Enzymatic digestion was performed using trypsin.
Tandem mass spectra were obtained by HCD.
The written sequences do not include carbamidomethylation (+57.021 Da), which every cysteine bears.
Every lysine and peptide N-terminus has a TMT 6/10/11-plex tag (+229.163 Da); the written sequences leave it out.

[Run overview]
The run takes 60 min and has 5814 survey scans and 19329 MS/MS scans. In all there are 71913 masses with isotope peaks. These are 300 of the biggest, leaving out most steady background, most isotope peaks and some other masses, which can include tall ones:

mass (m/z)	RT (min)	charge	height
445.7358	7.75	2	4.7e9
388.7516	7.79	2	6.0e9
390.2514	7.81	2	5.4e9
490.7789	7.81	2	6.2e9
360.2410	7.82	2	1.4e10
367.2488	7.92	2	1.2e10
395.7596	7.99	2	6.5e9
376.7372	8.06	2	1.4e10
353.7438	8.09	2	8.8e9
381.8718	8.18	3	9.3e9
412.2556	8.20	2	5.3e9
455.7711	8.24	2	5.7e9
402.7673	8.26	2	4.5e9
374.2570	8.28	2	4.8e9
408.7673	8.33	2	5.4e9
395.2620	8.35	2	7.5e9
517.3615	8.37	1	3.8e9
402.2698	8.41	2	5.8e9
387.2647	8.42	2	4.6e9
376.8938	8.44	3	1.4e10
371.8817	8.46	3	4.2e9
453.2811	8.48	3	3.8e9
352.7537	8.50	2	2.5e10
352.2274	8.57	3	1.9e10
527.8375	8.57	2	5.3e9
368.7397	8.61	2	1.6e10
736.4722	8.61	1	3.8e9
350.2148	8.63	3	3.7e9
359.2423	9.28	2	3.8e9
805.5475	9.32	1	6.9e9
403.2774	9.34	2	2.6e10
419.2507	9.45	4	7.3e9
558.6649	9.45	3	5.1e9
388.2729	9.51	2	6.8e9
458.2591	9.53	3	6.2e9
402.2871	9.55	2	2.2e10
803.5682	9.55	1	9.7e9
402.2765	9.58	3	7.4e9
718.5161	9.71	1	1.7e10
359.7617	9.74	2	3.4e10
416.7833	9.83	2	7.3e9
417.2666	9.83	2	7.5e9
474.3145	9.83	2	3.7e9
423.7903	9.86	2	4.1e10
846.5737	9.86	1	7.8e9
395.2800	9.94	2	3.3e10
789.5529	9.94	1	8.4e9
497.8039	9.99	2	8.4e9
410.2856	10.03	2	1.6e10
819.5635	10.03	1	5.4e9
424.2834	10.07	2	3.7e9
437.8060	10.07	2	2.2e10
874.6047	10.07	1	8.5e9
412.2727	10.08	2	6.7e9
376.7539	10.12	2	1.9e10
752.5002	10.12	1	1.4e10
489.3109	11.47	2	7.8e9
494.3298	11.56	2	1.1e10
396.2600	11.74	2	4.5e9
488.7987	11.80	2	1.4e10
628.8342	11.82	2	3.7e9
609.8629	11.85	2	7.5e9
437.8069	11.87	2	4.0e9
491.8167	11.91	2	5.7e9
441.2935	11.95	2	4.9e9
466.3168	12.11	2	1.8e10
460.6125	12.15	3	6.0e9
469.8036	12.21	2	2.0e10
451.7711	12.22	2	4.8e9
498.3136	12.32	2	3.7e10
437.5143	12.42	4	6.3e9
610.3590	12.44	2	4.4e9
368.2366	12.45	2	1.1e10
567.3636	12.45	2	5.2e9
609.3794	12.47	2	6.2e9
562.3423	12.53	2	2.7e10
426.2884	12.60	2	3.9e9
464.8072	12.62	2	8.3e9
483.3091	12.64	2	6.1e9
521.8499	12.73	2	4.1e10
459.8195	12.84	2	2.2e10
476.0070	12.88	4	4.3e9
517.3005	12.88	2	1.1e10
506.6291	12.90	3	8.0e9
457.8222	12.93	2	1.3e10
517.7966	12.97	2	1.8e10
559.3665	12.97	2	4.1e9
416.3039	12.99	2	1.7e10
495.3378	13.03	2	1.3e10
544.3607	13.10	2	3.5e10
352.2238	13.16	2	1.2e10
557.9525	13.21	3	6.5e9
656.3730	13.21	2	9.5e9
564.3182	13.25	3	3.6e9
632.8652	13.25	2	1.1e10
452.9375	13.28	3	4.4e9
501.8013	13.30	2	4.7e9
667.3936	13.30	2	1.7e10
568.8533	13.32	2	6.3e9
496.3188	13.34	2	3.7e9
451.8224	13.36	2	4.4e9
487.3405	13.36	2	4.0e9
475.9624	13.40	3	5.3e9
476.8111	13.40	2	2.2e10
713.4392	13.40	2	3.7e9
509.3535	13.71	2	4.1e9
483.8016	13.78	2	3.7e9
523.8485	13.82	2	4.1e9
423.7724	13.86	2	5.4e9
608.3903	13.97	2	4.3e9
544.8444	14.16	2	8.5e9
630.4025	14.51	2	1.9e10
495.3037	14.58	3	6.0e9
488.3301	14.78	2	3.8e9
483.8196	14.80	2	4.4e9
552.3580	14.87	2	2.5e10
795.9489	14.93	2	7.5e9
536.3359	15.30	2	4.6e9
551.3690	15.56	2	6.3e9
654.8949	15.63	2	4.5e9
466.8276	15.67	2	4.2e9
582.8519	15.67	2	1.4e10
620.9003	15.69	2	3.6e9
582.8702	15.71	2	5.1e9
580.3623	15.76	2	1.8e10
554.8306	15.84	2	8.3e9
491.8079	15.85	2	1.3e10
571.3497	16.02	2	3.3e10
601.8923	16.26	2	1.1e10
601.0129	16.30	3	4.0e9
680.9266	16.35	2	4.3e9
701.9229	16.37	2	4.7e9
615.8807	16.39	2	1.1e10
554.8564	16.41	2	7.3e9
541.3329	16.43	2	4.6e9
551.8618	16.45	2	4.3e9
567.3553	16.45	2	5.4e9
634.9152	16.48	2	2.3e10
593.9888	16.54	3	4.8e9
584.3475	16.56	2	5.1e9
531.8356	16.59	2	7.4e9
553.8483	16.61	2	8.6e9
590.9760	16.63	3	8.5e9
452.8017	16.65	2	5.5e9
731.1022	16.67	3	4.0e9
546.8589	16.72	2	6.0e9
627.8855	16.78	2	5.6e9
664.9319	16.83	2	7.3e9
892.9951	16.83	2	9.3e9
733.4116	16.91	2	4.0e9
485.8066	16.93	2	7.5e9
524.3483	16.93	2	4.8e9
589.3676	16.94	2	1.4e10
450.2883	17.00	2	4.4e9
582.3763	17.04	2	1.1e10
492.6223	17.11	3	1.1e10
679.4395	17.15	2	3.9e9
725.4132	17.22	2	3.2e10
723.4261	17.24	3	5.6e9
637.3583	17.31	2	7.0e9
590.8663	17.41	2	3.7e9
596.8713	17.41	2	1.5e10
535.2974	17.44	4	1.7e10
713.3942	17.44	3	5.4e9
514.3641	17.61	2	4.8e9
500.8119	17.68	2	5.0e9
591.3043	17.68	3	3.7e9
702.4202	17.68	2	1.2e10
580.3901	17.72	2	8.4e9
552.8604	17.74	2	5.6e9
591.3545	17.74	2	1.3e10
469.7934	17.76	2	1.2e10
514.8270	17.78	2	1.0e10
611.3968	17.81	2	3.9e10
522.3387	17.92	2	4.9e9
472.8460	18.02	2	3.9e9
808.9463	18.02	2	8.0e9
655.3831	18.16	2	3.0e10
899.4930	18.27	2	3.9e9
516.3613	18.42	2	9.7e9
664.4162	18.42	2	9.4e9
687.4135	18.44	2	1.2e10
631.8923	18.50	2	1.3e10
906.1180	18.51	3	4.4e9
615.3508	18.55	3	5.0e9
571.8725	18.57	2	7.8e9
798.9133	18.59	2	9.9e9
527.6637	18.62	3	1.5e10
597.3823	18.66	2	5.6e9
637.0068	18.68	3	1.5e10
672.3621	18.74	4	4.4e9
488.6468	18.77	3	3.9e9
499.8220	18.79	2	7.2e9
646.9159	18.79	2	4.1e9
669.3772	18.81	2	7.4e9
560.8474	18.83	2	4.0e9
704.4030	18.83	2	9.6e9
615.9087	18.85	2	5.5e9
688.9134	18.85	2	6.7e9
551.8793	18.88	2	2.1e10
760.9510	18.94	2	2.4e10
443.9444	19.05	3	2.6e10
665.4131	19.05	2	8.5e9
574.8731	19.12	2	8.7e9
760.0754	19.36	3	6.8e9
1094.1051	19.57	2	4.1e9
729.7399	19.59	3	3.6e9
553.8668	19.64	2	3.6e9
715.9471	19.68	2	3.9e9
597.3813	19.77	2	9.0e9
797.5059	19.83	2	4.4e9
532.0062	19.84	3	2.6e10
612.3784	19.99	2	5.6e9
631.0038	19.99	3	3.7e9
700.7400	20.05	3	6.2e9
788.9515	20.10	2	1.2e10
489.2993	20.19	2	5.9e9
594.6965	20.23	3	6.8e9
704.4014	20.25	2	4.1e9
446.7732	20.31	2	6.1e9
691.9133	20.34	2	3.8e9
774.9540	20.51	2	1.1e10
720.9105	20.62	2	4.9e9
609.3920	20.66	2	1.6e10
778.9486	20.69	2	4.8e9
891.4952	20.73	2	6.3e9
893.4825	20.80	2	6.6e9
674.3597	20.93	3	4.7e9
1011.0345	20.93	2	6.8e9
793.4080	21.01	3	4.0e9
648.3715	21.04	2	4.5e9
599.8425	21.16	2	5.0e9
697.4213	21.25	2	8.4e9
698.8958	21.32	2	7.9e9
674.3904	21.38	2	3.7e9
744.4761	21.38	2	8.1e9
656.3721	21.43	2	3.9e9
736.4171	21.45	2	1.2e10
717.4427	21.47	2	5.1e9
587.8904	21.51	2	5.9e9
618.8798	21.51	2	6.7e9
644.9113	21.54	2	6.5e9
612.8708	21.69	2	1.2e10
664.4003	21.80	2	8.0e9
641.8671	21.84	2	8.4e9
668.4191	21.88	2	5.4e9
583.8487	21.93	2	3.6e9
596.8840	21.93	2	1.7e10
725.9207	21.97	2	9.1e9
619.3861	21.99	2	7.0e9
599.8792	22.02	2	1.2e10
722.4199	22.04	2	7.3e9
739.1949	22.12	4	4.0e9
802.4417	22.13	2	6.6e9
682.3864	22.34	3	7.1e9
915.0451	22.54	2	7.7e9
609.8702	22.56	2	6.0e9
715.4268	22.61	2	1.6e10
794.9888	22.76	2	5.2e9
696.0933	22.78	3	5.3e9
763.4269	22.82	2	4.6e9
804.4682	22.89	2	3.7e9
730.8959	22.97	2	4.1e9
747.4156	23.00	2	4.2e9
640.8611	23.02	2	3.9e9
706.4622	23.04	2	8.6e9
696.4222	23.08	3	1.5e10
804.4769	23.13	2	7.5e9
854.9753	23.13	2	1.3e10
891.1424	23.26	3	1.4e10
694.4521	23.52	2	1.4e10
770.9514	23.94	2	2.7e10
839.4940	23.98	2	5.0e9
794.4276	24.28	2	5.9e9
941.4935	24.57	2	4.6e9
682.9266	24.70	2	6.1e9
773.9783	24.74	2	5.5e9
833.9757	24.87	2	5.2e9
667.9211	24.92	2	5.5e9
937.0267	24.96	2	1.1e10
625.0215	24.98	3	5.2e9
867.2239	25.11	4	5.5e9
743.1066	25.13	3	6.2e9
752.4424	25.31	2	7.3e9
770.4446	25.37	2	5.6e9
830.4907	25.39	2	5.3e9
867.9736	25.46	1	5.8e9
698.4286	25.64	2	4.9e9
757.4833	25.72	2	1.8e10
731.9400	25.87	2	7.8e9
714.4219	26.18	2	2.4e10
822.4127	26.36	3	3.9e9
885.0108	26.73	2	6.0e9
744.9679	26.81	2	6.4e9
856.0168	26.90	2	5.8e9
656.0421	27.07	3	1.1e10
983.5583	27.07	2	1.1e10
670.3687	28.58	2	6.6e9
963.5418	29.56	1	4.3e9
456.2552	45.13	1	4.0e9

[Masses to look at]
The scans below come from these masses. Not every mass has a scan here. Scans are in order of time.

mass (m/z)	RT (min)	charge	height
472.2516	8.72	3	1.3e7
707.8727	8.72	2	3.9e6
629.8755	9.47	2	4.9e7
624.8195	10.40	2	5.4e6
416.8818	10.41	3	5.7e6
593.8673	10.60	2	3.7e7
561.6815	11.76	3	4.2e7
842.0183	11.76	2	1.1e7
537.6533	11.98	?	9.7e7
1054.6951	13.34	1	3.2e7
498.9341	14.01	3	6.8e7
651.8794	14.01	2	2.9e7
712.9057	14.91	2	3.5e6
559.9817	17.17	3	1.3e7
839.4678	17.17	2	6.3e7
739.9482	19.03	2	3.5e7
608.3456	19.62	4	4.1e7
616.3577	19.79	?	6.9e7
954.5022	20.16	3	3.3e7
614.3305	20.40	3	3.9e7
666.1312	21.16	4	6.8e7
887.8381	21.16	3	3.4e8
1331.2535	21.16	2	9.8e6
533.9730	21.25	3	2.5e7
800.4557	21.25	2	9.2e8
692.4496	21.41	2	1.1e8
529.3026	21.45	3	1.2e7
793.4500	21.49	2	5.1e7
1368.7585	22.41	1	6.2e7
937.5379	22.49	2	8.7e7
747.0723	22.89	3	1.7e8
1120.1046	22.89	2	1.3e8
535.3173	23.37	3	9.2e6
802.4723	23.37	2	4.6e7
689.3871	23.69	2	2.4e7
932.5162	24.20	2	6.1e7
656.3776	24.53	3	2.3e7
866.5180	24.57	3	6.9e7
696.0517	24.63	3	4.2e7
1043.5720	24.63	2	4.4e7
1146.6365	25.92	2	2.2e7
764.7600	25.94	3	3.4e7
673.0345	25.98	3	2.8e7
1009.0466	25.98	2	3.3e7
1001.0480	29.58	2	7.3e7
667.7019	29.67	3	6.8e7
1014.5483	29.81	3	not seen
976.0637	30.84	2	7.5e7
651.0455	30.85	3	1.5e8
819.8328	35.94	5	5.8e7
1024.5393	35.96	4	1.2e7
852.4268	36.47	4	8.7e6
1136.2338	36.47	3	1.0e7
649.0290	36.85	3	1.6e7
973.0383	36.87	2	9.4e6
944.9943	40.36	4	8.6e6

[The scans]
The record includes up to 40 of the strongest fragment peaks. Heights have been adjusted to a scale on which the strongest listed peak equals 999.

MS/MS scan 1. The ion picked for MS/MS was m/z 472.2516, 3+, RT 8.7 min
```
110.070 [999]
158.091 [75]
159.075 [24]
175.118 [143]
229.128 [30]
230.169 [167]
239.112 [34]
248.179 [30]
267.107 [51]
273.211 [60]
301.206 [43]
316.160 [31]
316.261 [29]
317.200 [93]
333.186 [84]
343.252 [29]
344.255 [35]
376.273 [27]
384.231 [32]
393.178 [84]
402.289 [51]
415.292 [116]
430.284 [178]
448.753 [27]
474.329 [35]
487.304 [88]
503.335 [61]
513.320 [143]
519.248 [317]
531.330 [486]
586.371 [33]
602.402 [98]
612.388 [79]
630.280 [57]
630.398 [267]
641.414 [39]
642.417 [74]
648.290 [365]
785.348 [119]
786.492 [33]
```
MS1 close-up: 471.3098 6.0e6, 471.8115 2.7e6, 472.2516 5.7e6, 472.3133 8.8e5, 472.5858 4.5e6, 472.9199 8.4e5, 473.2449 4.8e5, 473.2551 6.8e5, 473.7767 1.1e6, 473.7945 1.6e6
Best match: SITVHEGESAR, probability 0.99
Ions assigned:
110.070 imm H
158.091 y1-NH3
159.075 int SA
175.118 y1
229.128 y2-NH3
230.169 cleaved tag
239.112 int HE-CO
267.107 int HE
316.160 y3-NH3
317.200 b1
333.186 y3
384.231 b5^2
393.178 y7^2
402.289 a2
430.284 b2
448.753 b6^2
503.335 a3
513.320 b3-H2O
519.248 y5
531.330 b3
602.402 a4
612.388 b4-H2O
630.280 y6-H2O
630.398 b4
648.290 y6
785.348 y7

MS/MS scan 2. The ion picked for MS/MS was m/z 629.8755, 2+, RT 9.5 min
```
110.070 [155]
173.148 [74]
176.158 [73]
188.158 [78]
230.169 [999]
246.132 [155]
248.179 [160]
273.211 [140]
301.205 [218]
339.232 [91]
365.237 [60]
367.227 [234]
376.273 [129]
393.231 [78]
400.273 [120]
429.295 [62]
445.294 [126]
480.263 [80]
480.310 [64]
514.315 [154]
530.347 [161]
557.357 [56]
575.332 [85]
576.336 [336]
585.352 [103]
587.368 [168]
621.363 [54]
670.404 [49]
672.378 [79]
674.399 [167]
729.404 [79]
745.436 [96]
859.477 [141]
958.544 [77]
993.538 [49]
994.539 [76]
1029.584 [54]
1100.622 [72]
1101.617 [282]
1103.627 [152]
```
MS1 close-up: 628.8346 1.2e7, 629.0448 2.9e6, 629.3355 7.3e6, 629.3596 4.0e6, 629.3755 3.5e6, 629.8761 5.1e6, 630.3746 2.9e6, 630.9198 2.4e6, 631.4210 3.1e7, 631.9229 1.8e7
Best match: AVNASGPGK, probability 0.99
Ions assigned:
230.169 cleaved tag
273.211 a1
301.205 b1
376.273 y1
400.273 b2
514.315 b3
530.347 y3
557.357 a4
585.352 b4
587.368 y4
621.363 precursor-NH3^2
672.378 b5
674.399 y5
729.404 b6
745.436 y6
859.477 y7
958.544 y8

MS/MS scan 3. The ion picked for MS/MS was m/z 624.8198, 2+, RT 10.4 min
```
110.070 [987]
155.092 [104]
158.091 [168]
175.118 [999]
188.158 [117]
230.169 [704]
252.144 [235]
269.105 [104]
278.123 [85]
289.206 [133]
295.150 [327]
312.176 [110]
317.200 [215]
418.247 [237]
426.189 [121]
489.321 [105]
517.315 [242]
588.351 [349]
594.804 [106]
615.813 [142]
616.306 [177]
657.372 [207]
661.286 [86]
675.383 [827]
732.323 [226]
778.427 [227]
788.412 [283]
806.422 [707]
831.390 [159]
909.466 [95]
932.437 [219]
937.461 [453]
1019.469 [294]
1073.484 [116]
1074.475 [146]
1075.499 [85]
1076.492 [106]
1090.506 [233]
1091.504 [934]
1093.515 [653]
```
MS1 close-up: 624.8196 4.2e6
Best match: STVASMMHR, probability 0.99
Ions assigned:
110.070 imm H
158.091 y1-NH3
175.118 y1
230.169 cleaved tag
269.105 int MH
289.206 a1
295.150 y2-NH3
312.176 y2
317.200 b1
418.247 b2
426.189 y3-NH3
489.321 a3
517.315 b3
588.351 b4
615.813 precursor-H2O^2
616.306 precursor-NH3^2
657.372 b5-H2O
661.286 y5
675.383 b5
732.323 y6
778.427 a6
788.412 b6-H2O
806.422 b6
831.390 y7
909.466 a7
932.437 y8
937.461 b7

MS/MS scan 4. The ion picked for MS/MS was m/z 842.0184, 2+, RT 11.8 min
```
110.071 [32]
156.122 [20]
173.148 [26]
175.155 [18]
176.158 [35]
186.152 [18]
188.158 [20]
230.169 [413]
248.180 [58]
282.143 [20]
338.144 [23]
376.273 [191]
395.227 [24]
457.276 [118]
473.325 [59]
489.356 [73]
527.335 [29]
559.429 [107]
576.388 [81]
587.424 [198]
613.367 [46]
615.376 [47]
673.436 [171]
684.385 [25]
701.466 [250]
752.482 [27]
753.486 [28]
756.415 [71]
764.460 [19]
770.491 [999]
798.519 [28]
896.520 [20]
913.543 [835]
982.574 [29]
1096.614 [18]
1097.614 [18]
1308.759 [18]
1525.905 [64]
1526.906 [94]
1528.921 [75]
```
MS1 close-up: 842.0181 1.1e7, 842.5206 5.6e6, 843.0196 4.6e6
Best match: KNPDPPSLK, probability 0.99
Ions assigned:
230.169 cleaved tag
282.143 int PPS
376.273 y1
395.227 int PPSL
457.276 b4^2
489.356 y2
559.429 a1
576.388 y3
587.424 b1
673.436 y4
701.466 b2
752.482 y5-H2O
770.491 y5
798.519 b3
896.520 b4-NH3
913.543 b4
982.574 y7
1096.614 y8
1097.614 y8 M+1

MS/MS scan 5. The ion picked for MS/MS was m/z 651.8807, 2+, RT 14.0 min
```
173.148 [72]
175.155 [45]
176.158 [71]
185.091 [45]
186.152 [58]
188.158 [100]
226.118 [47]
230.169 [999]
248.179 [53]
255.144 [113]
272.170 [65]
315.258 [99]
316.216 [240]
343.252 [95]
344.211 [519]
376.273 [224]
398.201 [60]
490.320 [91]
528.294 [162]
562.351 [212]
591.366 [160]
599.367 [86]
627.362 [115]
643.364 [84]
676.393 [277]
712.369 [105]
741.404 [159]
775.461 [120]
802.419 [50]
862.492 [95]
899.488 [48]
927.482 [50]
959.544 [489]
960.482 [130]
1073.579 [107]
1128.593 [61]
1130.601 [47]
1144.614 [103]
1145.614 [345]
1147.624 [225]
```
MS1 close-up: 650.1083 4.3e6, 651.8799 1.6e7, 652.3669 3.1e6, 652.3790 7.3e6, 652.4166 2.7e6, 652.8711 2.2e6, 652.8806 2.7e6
Best match: NPSVNWK, probability 0.99
Ions assigned:
185.091 int PS
230.169 cleaved tag
316.216 a1
344.211 b1
376.273 y1
398.201 int PSVN
528.294 b3
562.351 y2
599.367 a4
627.362 b4
643.364 precursor-NH3^2
676.393 y3
741.404 b5
775.461 y4
862.492 y5
899.488 a6
927.482 b6
959.544 y6

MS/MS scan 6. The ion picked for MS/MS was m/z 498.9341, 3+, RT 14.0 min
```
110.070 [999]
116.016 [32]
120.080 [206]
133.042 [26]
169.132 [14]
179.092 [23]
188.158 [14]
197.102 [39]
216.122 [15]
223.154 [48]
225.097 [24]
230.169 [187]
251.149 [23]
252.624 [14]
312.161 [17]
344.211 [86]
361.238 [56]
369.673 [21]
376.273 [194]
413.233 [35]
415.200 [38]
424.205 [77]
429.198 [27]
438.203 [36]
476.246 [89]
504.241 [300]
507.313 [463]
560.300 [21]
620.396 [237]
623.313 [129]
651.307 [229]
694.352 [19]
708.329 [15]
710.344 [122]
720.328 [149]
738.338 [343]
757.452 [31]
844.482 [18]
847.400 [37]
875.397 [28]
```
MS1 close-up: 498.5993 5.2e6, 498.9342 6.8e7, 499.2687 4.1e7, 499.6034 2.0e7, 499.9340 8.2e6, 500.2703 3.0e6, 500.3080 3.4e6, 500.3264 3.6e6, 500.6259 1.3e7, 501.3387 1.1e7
Best match: NCFSHLMK, probability 0.99
Ions assigned:
110.070 imm H
120.080 imm F
133.042 imm C(cam)
197.102 int SH-CO
223.154 int HL-CO
225.097 int SH
230.169 cleaved tag
251.149 int HL
344.211 b1
376.273 y1
429.198 b5-H2O^2
438.203 b5^2
476.246 a2
504.241 b2
507.313 y2
620.396 y3
623.313 a3
651.307 b3
710.344 a4
720.328 b4-H2O
738.338 b4
757.452 y4
844.482 y5
847.400 a5
875.397 b5

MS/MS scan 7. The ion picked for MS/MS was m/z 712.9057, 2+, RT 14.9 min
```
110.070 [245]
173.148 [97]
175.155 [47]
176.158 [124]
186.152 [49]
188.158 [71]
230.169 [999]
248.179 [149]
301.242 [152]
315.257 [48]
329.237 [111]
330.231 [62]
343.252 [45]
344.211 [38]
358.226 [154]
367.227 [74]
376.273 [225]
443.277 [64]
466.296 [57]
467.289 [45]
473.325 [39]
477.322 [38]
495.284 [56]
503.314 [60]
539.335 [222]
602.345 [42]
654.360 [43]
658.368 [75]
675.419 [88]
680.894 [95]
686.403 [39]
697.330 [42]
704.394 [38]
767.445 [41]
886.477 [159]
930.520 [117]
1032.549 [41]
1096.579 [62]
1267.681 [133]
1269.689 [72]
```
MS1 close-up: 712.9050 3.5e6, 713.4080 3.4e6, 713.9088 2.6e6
Best match: VNTNLDYK, probability 0.99
Ions assigned:
230.169 cleaved tag
301.242 a1
329.237 b1
376.273 y1
443.277 b2
539.335 y2
654.360 y3
658.368 b4
704.394 precursor-NH3^2
767.445 y4
886.477 b6
1096.579 y7

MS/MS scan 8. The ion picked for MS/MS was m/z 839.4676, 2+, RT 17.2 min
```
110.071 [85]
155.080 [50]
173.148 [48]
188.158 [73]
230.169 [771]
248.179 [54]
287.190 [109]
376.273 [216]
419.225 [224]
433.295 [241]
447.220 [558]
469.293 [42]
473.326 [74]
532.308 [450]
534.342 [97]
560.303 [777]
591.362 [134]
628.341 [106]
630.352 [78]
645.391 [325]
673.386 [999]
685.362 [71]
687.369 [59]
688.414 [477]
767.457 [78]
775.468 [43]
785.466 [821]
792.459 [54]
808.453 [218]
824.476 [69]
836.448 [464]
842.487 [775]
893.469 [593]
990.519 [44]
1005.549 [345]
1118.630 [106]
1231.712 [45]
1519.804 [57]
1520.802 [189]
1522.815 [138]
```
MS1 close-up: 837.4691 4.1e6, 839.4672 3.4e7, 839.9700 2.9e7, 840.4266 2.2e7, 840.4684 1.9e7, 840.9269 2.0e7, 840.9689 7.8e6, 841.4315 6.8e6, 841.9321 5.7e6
Best match: GCLLYGPPGTGK, probability 0.99
Ions assigned:
155.080 int GP
230.169 cleaved tag
287.190 b1
376.273 y1
419.225 a2
433.295 y2
447.220 b2
532.308 a3
534.342 y3
560.303 b3
591.362 y4
645.391 a4
673.386 b4
687.369 y11-H2O^2
688.414 y5
767.457 y6-H2O
785.466 y6
808.453 a5
824.476 y7-H2O
836.448 b5
842.487 y7
893.469 b6
990.519 b7
1005.549 y8
1118.630 y9
1231.712 y10

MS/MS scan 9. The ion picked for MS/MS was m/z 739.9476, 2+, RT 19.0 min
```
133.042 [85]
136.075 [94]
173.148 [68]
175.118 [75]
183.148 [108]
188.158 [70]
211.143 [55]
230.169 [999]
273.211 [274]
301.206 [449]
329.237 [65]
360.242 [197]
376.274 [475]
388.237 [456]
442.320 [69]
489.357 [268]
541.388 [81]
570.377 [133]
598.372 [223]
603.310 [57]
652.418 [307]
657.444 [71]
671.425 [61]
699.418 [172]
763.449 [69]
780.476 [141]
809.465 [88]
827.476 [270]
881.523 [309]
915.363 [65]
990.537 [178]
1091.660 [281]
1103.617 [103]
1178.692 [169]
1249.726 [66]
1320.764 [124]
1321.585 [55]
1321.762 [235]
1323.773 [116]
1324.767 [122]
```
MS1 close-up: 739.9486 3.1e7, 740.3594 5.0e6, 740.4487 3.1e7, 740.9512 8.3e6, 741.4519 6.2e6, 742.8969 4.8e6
Best match: none found

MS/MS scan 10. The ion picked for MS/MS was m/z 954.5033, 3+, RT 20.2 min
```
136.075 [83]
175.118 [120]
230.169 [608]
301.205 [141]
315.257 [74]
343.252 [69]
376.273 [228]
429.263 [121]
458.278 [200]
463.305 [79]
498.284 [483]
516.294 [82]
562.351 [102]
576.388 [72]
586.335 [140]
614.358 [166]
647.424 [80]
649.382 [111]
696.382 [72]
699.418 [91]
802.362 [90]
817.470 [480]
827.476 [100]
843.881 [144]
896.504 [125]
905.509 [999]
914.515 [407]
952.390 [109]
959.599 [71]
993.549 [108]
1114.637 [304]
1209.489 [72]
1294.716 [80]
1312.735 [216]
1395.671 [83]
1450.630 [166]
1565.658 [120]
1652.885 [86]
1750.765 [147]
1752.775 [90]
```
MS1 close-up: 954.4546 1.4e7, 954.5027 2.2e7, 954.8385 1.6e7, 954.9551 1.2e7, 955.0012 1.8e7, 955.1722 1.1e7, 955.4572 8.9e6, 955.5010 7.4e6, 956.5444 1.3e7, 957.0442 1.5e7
Best match: QQNSHGGFSSTQDTVVALQALSK, probability 0.90
Ions assigned:
230.169 cleaved tag
376.273 y1
463.305 y2
576.388 y3
647.424 y4
802.362 b13^2
843.881 b14-H2O^2
959.599 y7

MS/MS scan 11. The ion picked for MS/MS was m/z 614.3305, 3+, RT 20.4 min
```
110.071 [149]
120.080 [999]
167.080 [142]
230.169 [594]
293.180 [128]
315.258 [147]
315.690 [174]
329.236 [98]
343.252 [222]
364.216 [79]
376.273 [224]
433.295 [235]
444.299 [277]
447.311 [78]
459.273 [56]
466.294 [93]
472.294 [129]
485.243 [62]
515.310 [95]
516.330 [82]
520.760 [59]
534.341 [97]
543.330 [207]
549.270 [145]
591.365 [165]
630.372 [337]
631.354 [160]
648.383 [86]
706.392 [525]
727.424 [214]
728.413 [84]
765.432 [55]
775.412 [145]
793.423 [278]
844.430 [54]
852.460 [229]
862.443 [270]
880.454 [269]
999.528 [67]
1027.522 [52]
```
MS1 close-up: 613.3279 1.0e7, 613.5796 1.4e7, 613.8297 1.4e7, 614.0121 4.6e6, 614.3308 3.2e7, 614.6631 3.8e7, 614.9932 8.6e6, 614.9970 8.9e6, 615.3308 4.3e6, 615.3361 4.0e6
Best match: unknown

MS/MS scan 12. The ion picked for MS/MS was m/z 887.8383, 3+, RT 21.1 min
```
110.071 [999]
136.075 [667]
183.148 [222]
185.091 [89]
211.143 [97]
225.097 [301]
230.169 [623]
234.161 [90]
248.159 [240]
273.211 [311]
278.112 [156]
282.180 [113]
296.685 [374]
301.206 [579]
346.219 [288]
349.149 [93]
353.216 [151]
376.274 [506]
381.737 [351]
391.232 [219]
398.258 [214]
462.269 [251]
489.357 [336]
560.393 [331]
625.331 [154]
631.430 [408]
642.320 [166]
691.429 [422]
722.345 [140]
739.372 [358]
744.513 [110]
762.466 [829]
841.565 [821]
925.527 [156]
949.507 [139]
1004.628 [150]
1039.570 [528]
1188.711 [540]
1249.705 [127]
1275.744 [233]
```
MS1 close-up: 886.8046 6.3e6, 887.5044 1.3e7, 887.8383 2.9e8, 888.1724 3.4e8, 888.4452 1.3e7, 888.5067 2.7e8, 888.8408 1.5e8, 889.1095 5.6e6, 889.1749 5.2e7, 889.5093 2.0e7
Best match: APPPVAYNPIHSPSYPLAAIK, probability 0.85; APPPVAYNPIHSPSYPLAALK, probability 0.15
Leucine and isoleucine cannot be told apart here.
Ions assigned (first sequence):
110.071 imm H
136.075 imm Y
183.148 int PI-CO
185.091 int SP
211.143 int PI
225.097 int HS
230.169 cleaved tag
273.211 a1
278.112 int YN
282.180 int PLA
301.206 b1
349.149 int AYN
353.216 int PLAA
376.274 y1
391.232 int PPPV
398.258 b2
462.269 int PPPVA
489.357 y2
560.393 y3
625.331 int PPPVAY
631.430 y4
642.320 int PPVAYN
691.429 b5
744.513 y5
762.466 b6
841.565 y6
925.527 b7
1004.628 y7
1039.570 b8
1188.711 y9
1249.705 b10
1275.744 y10

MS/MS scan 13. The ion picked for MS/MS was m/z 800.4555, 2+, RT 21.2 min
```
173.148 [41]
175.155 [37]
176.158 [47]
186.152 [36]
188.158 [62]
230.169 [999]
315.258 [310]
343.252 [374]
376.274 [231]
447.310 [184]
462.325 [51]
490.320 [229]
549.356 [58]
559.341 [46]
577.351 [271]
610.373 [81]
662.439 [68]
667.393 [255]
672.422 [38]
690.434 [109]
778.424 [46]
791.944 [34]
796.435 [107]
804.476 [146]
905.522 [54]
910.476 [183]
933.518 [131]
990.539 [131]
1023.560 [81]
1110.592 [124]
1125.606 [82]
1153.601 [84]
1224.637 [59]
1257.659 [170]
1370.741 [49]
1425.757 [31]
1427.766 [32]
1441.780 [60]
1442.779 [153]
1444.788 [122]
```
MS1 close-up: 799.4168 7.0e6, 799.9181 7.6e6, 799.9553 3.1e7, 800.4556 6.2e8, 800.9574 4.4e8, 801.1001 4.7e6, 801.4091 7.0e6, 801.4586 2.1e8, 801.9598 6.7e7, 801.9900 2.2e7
Best match: IFSLNEGYAK, probability 0.99
Ions assigned:
230.169 cleaved tag
315.258 a1
343.252 b1
376.274 y1
447.310 y2
462.325 a2
490.320 b2
549.356 a3
559.341 b3-H2O
577.351 b3
610.373 y3
662.439 a4
667.393 y4
672.422 b4-H2O
690.434 b4
778.424 y5-H2O
791.944 precursor-NH3^2
796.435 y5
804.476 b5
905.522 a6
910.476 y6
933.518 b6
990.539 b7
1023.560 y7
1110.592 y8
1125.606 a8
1153.601 b8
1224.637 b9
1257.659 y9

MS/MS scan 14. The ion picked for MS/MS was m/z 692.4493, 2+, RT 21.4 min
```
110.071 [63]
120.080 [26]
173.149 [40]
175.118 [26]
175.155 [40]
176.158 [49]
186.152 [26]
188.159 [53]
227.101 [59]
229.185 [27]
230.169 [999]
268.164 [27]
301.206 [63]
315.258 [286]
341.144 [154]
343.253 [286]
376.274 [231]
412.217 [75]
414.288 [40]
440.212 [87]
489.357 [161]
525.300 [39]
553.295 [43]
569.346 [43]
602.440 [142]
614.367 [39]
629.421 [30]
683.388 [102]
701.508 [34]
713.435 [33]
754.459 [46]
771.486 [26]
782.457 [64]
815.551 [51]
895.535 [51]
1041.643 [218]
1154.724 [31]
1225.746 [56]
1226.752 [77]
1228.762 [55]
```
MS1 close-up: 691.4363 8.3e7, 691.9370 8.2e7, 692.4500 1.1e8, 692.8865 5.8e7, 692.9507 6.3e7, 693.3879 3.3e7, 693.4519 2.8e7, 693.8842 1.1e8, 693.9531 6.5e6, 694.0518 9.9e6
Best match: LPENVLLK, probability 0.99
Ions assigned:
227.101 int PE
230.169 cleaved tag
315.258 a1
341.144 int PEN
343.253 b1
376.274 y1
440.212 int PENV
489.357 y2
553.295 int PENVL
569.346 b3
602.440 y3
683.388 b4
701.508 y4
754.459 a5
782.457 b5
815.551 y5
895.535 b6
1041.643 y7

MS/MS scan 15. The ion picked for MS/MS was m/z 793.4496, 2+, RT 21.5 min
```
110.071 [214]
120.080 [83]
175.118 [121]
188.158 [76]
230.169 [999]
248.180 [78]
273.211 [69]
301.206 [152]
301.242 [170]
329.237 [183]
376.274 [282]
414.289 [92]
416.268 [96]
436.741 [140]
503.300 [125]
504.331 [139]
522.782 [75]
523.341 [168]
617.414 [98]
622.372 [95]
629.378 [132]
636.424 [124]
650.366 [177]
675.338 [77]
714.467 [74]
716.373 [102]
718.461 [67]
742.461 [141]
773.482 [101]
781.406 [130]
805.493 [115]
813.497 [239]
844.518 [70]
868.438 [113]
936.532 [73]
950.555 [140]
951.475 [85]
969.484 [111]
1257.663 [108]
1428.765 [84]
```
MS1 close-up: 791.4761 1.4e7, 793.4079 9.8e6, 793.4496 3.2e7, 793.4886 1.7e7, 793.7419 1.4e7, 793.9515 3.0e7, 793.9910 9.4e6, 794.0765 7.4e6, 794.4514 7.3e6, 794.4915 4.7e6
Best match: VSSFMSTLQK, probability 0.99
Ions assigned:
120.080 imm F
230.169 cleaved tag
301.242 a1
329.237 b1
376.274 y1
416.268 b2
503.300 b3
504.331 y2
617.414 y3
622.372 a4
650.366 b4
718.461 y4
781.406 b5
805.493 y5
868.438 b6
936.532 y6
951.475 b7-H2O
969.484 b7
1257.663 y9

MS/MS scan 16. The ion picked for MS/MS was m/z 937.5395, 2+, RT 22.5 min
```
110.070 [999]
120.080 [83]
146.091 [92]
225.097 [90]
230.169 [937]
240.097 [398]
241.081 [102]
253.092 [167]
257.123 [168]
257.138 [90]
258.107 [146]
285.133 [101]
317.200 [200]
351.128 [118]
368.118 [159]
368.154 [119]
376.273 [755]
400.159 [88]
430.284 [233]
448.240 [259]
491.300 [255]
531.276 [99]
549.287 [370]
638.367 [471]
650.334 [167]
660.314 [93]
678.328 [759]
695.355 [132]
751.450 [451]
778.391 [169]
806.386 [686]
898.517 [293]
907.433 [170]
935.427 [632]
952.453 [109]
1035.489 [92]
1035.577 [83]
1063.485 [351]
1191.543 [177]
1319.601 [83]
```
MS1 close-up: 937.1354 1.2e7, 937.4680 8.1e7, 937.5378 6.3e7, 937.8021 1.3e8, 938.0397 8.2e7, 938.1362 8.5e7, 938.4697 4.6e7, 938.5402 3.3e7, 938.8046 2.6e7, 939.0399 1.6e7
Best match: ISIPGDMVSINAAK, probability 0.60
Ions assigned:
230.169 cleaved tag
376.273 y1
430.284 b2

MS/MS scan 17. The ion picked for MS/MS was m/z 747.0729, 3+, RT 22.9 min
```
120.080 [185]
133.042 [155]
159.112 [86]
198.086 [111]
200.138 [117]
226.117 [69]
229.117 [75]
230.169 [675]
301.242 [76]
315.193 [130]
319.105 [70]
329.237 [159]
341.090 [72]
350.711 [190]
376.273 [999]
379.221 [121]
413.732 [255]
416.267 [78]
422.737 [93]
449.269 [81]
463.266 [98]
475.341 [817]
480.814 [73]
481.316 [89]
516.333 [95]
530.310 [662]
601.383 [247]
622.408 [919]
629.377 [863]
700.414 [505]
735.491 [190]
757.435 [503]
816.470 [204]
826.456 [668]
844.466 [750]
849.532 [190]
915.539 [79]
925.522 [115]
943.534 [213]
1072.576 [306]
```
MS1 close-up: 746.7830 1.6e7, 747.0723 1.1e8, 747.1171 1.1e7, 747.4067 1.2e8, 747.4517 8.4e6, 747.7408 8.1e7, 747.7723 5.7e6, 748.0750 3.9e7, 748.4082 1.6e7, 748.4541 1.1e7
Best match: VSNVAGSVECSANLFVK, probability 0.99
Ions assigned:
120.080 imm F
133.042 imm C(cam)
229.117 int VE
230.169 cleaved tag
301.242 a1
319.105 int CSA
329.237 b1
376.273 y1
416.267 b2
475.341 y2
530.310 b3
601.383 a4
622.408 y3
629.377 b4
700.414 b5
735.491 y4
757.435 b6
816.470 a7
826.456 b7-H2O
844.466 b7
849.532 y5
915.539 a8
925.522 b8-H2O
943.534 b8
1072.576 b9

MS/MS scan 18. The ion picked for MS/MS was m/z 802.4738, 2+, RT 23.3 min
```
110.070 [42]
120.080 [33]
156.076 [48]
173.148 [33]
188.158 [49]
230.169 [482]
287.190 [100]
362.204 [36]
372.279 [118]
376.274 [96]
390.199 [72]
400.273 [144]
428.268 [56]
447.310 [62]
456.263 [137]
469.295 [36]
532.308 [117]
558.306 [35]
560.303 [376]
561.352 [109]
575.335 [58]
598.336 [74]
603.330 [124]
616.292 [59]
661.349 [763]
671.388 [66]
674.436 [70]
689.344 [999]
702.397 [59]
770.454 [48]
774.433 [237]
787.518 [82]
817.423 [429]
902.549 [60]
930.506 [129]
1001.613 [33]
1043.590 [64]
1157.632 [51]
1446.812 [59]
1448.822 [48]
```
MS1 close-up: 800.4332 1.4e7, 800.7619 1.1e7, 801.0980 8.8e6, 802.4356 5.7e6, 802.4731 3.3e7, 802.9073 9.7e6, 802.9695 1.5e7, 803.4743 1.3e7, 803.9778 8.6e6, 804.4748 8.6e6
Best match: PEFVDIINAK, probability 0.99
Ions assigned:
120.080 imm F
230.169 cleaved tag
376.274 y1
428.268 a2
447.310 y2
456.263 b2
561.352 y3
575.335 a3
603.330 b3
674.436 y4
702.397 b4
787.518 y5
817.423 b5
902.549 y6
930.506 b6
1001.613 y7
1043.590 b7
1157.632 b8

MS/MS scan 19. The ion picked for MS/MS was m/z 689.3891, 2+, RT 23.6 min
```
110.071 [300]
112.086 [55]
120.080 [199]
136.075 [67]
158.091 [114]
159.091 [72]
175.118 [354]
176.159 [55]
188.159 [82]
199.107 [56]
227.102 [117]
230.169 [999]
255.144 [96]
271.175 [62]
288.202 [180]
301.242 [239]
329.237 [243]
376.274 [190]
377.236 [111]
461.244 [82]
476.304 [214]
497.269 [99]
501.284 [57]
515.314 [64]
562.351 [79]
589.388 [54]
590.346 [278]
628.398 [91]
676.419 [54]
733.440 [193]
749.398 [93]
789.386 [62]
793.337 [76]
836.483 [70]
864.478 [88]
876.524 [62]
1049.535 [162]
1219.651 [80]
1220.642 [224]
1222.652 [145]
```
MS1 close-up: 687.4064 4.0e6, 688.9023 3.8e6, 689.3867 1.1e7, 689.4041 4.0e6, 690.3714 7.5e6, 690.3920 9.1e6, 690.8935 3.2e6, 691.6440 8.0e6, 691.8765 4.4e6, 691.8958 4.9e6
Best match: VFLSGMPELR, probability 0.99
Ions assigned:
112.086 imm R-NH3
120.080 imm F
158.091 y1-NH3
175.118 y1
230.169 cleaved tag
271.175 y2-NH3
288.202 y2
301.242 a1
329.237 b1
476.304 b2
497.269 y4-NH3
589.388 b3
676.419 b4
733.440 b5
789.386 y7
836.483 a6
864.478 b6
1049.535 y9

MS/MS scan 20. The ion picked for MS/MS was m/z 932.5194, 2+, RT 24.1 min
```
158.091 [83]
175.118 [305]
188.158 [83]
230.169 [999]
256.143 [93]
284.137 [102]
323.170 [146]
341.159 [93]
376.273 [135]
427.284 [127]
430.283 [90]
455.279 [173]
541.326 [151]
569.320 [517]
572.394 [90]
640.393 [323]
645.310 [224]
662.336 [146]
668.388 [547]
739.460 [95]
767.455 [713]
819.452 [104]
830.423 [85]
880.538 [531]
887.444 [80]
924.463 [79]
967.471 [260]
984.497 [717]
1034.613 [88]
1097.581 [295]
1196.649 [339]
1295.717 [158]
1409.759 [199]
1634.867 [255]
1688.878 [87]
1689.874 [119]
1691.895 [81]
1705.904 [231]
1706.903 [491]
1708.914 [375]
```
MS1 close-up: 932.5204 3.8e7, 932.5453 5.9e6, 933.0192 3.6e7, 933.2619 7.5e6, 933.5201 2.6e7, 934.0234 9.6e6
Best match: PQNVVLPGPAPWGFR, probability 0.99
Ions assigned:
158.091 y1-NH3
175.118 y1
230.169 cleaved tag
256.143 int PW-CO
284.137 int PW
323.170 int PGPA
341.159 int PWG
427.284 a2
455.279 b2
541.326 a3
569.320 b3
640.393 a4
645.310 y5-NH3
662.336 y5
668.388 b4
739.460 a5
767.455 b5
830.423 y7
880.538 b6
887.444 y8
967.471 y9-NH3
984.497 y9
1034.613 b8
1097.581 y10
1196.649 y11
1295.717 y12
1409.759 y13

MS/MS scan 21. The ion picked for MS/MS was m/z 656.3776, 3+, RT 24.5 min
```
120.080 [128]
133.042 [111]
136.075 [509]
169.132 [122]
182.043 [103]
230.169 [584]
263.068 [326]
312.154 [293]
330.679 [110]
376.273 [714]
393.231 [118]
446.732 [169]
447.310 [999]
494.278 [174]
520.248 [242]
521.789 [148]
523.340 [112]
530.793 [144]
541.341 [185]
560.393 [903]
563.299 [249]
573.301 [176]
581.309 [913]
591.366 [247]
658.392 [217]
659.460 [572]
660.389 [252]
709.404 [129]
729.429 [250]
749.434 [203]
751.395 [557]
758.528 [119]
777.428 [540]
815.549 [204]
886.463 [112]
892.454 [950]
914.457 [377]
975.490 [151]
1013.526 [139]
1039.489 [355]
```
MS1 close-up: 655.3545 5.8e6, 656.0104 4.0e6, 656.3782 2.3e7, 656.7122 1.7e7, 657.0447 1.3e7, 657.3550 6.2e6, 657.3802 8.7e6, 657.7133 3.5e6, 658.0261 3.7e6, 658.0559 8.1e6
Best match: YTSPVDM[+15.9949]LGVVLAK, probability 0.99
Ions assigned:
136.075 imm Y
230.169 cleaved tag
263.068 int DM[+15.9949]
312.154 int PVD
376.273 y1
393.231 b1
447.310 y2
494.278 b2
560.393 y3
563.299 b3-H2O
581.309 b3
659.460 y4
749.434 a5
758.528 y5
777.428 b5
815.549 y6
892.454 b6
975.490 b7-CH4SO
1039.489 b7

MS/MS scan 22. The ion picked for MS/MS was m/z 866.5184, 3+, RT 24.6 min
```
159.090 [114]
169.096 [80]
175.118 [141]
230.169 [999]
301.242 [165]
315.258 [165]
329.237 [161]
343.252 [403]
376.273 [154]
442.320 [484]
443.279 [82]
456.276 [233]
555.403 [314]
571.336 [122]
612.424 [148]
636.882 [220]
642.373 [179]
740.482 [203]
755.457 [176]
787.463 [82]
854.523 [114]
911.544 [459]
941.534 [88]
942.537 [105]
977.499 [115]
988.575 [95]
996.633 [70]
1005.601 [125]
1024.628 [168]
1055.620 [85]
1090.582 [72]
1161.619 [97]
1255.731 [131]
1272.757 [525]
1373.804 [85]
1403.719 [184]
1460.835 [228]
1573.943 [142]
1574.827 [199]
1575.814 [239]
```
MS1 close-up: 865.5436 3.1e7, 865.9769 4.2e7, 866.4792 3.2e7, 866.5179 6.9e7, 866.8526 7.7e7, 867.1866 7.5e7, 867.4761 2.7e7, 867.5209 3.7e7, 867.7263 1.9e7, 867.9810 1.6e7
Best match: LVIGQNGILSTPAVSCIIRK, probability 0.99
Ions assigned:
169.096 int PA
230.169 cleaved tag
315.258 a1
343.252 b1
376.273 y1
442.320 b2
555.403 b3
612.424 b4
636.882 y9^2
740.482 b5
787.463 y12^2
854.523 b6
911.544 b7
988.575 y6-NH3
996.633 a8
1005.601 y6
1024.628 b8
1255.731 y9-NH3
1272.757 y9
1373.804 y10
1460.835 y11
Probable second peptide in the scan: VNQAIWLLCTGAR, 2+, precursor 865.98. Ions: y1 175.118, b2 443.279, b3 571.336, b4 642.373, b5 755.457, b6 941.534

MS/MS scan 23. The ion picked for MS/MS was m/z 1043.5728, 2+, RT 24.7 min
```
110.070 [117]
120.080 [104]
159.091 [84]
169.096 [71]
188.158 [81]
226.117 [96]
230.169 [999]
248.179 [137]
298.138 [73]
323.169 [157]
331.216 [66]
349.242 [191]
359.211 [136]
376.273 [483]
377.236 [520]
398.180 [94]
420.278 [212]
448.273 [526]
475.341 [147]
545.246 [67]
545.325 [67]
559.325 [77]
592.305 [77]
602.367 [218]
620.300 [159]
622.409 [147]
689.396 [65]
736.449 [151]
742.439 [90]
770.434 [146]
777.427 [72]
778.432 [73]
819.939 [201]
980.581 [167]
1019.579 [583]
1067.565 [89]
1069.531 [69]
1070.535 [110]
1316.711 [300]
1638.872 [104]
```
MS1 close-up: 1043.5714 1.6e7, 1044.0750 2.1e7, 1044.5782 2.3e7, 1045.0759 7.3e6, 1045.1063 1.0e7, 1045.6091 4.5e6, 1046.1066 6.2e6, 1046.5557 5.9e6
Best match: FAPPQPAEPWNFVK, probability 0.99
Ions assigned:
120.080 imm F
159.091 imm W
169.096 int AP
226.117 int PQ
230.169 cleaved tag
298.138 int PAE
323.169 int PPQ
349.242 a1
376.273 y1
377.236 b1
398.180 int PWN
420.278 a2
448.273 b2
475.341 y2
545.246 int PWNF
545.325 b3
620.300 int PPQPAE
622.409 y3
736.449 y4
742.439 a5
770.434 b5
819.939 y12^2
1019.579 y6
1067.565 b8
1316.711 y9
1638.872 y12

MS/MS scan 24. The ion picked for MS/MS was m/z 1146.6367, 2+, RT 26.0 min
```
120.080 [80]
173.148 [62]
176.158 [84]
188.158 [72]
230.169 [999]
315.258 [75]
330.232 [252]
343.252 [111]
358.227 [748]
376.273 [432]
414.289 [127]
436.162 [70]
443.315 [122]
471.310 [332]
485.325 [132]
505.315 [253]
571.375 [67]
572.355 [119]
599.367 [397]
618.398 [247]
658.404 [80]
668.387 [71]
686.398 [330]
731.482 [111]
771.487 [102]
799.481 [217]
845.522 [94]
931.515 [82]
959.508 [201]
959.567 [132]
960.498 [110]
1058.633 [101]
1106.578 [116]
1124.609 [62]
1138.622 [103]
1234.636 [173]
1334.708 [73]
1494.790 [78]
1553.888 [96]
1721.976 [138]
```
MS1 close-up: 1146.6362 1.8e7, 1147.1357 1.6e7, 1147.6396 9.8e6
Best match: QIQSLCFQVNNLLEK, probability 0.99
Ions assigned:
120.080 imm F
230.169 cleaved tag
330.232 a1
358.227 b1
376.273 y1
436.162 int CFQ
443.315 a2
471.310 b2
505.315 y2
571.375 a3
599.367 b3
618.398 y3
658.404 a4
668.387 b4-H2O
686.398 b4
731.482 y4
771.487 a5
799.481 b5
845.522 y5
931.515 a6
959.508 b6
959.567 y6
1058.633 y7
1106.578 b7
1234.636 b8

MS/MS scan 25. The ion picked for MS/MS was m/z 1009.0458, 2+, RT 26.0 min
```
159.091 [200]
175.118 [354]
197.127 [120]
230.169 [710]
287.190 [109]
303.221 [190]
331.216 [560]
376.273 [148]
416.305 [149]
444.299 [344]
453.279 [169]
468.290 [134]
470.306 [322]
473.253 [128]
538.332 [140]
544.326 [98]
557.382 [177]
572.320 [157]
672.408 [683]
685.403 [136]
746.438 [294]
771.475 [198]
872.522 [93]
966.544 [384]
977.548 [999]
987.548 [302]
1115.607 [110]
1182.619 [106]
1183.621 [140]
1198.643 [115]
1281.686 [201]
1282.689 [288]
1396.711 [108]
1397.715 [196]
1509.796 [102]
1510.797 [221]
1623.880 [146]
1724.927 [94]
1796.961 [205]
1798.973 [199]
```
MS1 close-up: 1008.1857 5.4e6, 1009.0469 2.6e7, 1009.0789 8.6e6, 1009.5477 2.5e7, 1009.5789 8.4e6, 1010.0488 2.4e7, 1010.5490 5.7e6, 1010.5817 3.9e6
Best match: TILDVTDQM[+15.9949]WVPVVR, probability 0.85; TILDVTDQMW[+15.9949]VPVVR, probability 0.10
The site of the modification is ambiguous.
Ions assigned (first sequence):
159.091 imm W
175.118 y1
197.127 int VP
230.169 cleaved tag
303.221 a1
331.216 b1
416.305 a2
444.299 b2
453.279 y4-NH3
470.306 y4
557.382 b3
672.408 b4
771.475 b5
872.522 b6
966.544 y8-CH4SO
987.548 b7
1115.607 b8
1182.619 y10-CH4SO
1183.621 y10-CH4SO M+1
1198.643 b9-CH4SO
1281.686 y11-CH4SO
1282.689 y11-CH4SO M+1
1396.711 y12-CH4SO
1509.796 y13-CH4SO

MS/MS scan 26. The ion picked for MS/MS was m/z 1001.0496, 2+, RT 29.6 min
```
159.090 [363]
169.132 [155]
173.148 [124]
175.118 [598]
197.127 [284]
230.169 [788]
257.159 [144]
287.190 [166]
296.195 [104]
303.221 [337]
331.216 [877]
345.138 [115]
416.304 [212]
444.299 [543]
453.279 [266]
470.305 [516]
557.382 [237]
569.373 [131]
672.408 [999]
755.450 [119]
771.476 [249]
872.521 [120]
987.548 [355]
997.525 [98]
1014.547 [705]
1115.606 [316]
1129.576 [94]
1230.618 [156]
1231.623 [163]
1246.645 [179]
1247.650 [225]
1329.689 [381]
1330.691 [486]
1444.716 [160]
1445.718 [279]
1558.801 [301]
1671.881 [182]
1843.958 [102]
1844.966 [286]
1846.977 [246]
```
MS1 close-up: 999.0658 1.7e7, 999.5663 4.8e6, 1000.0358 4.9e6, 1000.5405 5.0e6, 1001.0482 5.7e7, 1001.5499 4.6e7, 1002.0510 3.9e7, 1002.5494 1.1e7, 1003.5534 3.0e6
Relative to scan 25, the neutral mass is about 15.99 Da lighter. Recurring here: scan 25's b3, b4, b5, b6, b7, b8, y1 and y4.
Best match: TILDVTDQMWVPVVR, probability 0.99
Ions assigned:
159.090 imm W
169.132 int VP-CO
175.118 y1
197.127 int VP
230.169 cleaved tag
257.159 y2-NH3
296.195 int VPV
303.221 a1
331.216 b1
345.138 int TDQ
416.304 a2
444.299 b2
453.279 y4-NH3
470.305 y4
557.382 b3
569.373 y5
672.408 b4
755.450 y6
771.476 b5
872.521 b6
987.548 b7
997.525 y8-NH3
1014.547 y8
1115.606 b8
1129.576 y9
1230.618 y10
1231.623 y10 M+1
1246.645 b9
1247.650 b9 M+1
1329.689 y11
1330.691 y11 M+1
1444.716 y12
1445.718 y12 M+1

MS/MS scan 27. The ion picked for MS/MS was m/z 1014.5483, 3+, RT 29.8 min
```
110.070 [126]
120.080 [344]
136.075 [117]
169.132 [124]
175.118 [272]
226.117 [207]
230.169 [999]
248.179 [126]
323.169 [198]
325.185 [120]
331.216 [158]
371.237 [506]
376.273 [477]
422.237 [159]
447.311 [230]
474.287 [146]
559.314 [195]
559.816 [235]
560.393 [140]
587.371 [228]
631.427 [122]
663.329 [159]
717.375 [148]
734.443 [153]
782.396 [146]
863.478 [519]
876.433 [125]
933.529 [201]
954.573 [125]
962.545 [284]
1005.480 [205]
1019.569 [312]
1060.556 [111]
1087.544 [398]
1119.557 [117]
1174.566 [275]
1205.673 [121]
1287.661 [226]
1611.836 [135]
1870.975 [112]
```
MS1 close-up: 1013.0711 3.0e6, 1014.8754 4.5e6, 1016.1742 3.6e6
Best match: PFIFEVGVSQPPQVLSPTFGAQDPVR, probability 0.90
Ions assigned:
120.080 imm F
175.118 y1
226.117 int QP
230.169 cleaved tag
323.169 int QPP
325.185 int PQV
371.237 y3
422.237 int PPQV
474.287 b2
587.371 b3
734.443 b4
863.478 b5
962.545 b6
1019.569 b7
1087.544 y10
1174.566 y11
1205.673 b9
1287.661 y12
1611.836 y15

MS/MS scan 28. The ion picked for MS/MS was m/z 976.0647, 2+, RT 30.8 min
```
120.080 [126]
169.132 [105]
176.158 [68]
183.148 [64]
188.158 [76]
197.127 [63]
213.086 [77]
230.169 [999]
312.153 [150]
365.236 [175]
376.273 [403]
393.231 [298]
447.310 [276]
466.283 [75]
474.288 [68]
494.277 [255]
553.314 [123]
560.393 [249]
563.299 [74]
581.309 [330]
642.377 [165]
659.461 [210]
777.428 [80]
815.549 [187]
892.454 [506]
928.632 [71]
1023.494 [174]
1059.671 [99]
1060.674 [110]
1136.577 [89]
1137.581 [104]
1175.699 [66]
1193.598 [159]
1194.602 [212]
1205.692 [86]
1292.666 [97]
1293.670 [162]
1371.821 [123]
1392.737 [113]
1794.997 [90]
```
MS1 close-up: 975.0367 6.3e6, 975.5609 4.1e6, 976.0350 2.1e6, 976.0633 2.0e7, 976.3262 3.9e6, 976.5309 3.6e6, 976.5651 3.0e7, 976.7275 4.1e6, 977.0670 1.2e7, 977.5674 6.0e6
Compared with scan 21, this peptide measures about 16.00 Da lighter. Recurring here: that scan's b3, b5, b6, y1, y2, y3, y4 and y6. Shifted by that mass: that scan's b7 to 1023.494.
Best match: YTSPVDMLGVVLAK, probability 0.99
Ions assigned:
169.132 int PV-CO
197.127 int PV
230.169 cleaved tag
312.153 int PVD
365.236 a1
376.273 y1
393.231 b1
447.310 y2
466.283 a2
494.277 b2
553.314 a3
560.393 y3
563.299 b3-H2O
581.309 b3
659.461 y4
777.428 b5
815.549 y6
892.454 b6
928.632 y7
1023.494 b7
1059.671 y8
1060.674 y8 M+1
1136.577 b8
1137.581 b8 M+1
1193.598 b9
1194.602 b9 M+1
1292.666 b10

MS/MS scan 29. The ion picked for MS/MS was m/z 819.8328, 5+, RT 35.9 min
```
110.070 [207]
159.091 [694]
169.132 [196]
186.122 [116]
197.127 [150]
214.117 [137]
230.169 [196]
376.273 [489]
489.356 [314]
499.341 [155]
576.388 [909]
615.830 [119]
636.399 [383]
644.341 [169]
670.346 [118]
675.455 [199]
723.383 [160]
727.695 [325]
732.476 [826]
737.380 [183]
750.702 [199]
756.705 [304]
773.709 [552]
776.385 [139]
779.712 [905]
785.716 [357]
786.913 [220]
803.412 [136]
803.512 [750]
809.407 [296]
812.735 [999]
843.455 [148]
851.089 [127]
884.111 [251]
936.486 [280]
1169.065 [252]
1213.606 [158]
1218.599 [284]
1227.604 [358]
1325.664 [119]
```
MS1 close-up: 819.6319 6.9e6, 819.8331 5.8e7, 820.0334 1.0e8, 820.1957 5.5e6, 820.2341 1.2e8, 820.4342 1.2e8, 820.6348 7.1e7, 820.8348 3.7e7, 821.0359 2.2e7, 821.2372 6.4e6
Best match: LGVHPLSCHGWVLGEHGDSSVPVWSGVNVAGVSLK, probability 0.99
Ions assigned:
110.070 imm H
159.091 imm W
169.132 int VP-CO
186.122 int VN-CO
197.127 int VP
214.117 int VN
230.169 cleaved tag
376.273 y1
489.356 y2
499.341 b3
576.388 y3
615.830 b9^2
636.399 b4
644.341 b10^2
670.346 b16^3
675.455 y4
727.695 b18^3
732.476 y5
737.380 b11^2
756.705 b19^3
785.716 b20^3
786.913 b12^2
803.512 y6
843.455 b13^2
851.089 b22^3
884.111 b23^3
936.486 b15^2
1169.065 b20-H2O^2
1218.599 b21-H2O^2
1227.604 b21^2
1325.664 b23^2

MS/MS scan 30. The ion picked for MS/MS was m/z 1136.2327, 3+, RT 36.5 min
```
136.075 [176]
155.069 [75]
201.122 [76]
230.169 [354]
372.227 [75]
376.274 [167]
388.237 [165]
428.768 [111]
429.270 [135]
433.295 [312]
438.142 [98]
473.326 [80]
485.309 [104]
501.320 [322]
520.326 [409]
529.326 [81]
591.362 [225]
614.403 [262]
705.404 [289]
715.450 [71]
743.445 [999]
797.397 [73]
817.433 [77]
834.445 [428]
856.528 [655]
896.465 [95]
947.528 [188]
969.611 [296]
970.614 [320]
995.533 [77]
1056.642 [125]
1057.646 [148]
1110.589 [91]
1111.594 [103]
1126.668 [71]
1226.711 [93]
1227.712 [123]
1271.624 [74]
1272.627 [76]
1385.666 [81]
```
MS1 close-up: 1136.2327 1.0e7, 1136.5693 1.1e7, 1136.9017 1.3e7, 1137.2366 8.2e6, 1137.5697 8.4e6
Best match: SAILEILSSTVEDSGQYNCYIENASGK, probability 0.99
Ions assigned:
136.075 imm Y
201.122 int LS
230.169 cleaved tag
376.274 y1
388.237 b2
433.295 y2
438.142 int YNC
473.326 a3
501.320 b3
520.326 y3
591.362 y4
614.403 b4
705.404 y5
715.450 a5
743.445 b5
834.445 y6
856.528 b6
947.528 y7
969.611 b7
970.614 b7 M+1
1056.642 b8
1057.646 b8 M+1
1110.589 y8
1111.594 y8 M+1
1226.711 b10-H2O
1227.712 b10-H2O M+1

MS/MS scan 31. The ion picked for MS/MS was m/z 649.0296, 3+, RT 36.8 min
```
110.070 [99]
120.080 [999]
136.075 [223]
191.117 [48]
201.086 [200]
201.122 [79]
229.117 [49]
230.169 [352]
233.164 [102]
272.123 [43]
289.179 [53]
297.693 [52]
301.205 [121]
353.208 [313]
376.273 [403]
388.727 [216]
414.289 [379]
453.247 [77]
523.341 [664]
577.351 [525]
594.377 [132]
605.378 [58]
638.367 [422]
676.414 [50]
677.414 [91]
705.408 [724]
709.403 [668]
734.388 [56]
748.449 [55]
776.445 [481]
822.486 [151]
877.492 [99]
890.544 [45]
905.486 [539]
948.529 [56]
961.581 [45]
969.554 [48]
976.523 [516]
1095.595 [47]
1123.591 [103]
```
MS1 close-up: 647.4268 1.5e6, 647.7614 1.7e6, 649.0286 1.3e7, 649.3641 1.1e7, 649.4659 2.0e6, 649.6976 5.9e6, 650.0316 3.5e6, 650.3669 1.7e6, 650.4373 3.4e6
Best match: ALYQAEAFIADFK, probability 0.99
Ions assigned:
120.080 imm F
136.075 imm Y
201.086 int AE
230.169 cleaved tag
272.123 int AEA
301.205 b1
376.273 y1
414.289 b2
523.341 y2
577.351 b3
638.367 y3
677.414 a4
705.408 b4
709.403 y4
748.449 a5
776.445 b5
822.486 y5
877.492 a6
905.486 b6
948.529 a7
969.554 y6
976.523 b7
1095.595 a8
1123.591 b8

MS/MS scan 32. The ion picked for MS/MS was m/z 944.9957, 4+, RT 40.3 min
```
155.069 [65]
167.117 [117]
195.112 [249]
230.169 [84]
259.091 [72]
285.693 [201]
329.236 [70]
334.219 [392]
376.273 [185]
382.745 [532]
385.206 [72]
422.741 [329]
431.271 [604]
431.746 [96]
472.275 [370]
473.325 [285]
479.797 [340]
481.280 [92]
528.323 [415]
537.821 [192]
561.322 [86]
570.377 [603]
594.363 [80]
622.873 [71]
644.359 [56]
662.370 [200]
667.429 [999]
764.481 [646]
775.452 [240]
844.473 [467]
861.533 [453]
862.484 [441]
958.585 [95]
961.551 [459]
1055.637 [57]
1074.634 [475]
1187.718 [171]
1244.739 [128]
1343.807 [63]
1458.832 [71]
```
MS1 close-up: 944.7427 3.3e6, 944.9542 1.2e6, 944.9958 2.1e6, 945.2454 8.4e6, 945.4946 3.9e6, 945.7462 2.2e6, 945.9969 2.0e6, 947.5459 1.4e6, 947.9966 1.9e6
Best match: VMTTLSVLLGVDLGSMDEEEEAATPPPPPPPK as its M+1 isotope, probability 0.99
Ions assigned:
167.117 int PP-CO
195.112 int PP
230.169 cleaved tag
259.091 int EE
285.693 y3^2
329.236 b1
334.219 y4^2
376.273 y1
382.745 y5^2
385.206 int LGVD
431.271 y6^2
473.325 y2
479.797 y7^2
528.323 y8^2
561.322 b3
570.377 y3
644.359 b4-H2O
662.370 b4
667.429 y4
764.481 y5
775.452 b5
844.473 b6-H2O
861.533 y6
862.484 b6
958.585 y7
961.551 b7
1055.637 y8
1074.634 b8
1187.718 b9
1244.739 b10
1343.807 b11
1458.832 b12

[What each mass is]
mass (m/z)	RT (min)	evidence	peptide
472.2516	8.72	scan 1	SITVHEGESAR
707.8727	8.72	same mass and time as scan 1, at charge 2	SITVHEGESAR
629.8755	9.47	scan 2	AVNASGPGK
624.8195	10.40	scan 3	STVASMMHR
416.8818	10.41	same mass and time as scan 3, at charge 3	STVASMMHR
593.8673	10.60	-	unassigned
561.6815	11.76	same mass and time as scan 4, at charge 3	KNPDPPSLK
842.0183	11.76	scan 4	KNPDPPSLK
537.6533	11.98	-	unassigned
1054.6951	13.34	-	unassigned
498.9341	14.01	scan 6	NCFSHLMK
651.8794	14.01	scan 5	NPSVNWK
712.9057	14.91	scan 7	VNTNLDYK
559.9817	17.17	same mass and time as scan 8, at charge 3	GCLLYGPPGTGK
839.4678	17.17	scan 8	GCLLYGPPGTGK
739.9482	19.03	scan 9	unassigned
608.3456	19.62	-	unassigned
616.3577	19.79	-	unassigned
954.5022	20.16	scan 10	QQNSHGGFSSTQDTVVALQALSK
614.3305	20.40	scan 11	unassigned
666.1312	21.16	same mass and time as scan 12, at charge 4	APPPVAYNPIHSPSYPLAAIK
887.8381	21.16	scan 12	APPPVAYNPIHSPSYPLAAIK
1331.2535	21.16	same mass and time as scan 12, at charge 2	APPPVAYNPIHSPSYPLAAIK
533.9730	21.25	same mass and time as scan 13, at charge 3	IFSLNEGYAK
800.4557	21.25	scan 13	IFSLNEGYAK
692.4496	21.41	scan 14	LPENVLLK
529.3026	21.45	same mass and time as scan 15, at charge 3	VSSFMSTLQK
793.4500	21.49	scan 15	VSSFMSTLQK
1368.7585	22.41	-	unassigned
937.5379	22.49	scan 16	ISIPGDMVSINAAK (uncertain)
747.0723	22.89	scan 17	VSNVAGSVECSANLFVK
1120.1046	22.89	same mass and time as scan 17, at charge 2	VSNVAGSVECSANLFVK
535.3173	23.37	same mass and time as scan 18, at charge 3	PEFVDIINAK
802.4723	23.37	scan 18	PEFVDIINAK
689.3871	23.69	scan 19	VFLSGMPELR
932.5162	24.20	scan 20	PQNVVLPGPAPWGFR
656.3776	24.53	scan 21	YTSPVDM[+15.9949]LGVVLAK
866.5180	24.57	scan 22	LVIGQNGILSTPAVSCIIRK
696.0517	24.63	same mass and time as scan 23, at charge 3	FAPPQPAEPWNFVK
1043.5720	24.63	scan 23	FAPPQPAEPWNFVK
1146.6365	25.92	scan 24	QIQSLCFQVNNLLEK
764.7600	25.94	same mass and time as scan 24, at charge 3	QIQSLCFQVNNLLEK
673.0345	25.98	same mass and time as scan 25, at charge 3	TILDVTDQM[+15.9949]WVPVVR (site uncertain)
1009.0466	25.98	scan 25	TILDVTDQM[+15.9949]WVPVVR (site uncertain)
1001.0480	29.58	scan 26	TILDVTDQMWVPVVR
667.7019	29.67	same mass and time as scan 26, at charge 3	TILDVTDQMWVPVVR
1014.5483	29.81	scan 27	PFIFEVGVSQPPQVLSPTFGAQDPVR
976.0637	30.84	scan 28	YTSPVDMLGVVLAK
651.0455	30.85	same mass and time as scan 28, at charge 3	YTSPVDMLGVVLAK
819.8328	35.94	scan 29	LGVHPLSCHGWVLGEHGDSSVPVWSGVNVAGVSLK
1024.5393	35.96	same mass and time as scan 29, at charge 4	LGVHPLSCHGWVLGEHGDSSVPVWSGVNVAGVSLK
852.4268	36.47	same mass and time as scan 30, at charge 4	SAILEILSSTVEDSGQYNCYIENASGK
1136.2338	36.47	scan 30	SAILEILSSTVEDSGQYNCYIENASGK
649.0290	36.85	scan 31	ALYQAEAFIADFK
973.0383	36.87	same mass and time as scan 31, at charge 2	ALYQAEAFIADFK
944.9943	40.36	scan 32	VMTTLSVLLGVDLGSMDEEEEAATPPPPPPPK as its M+1 isotope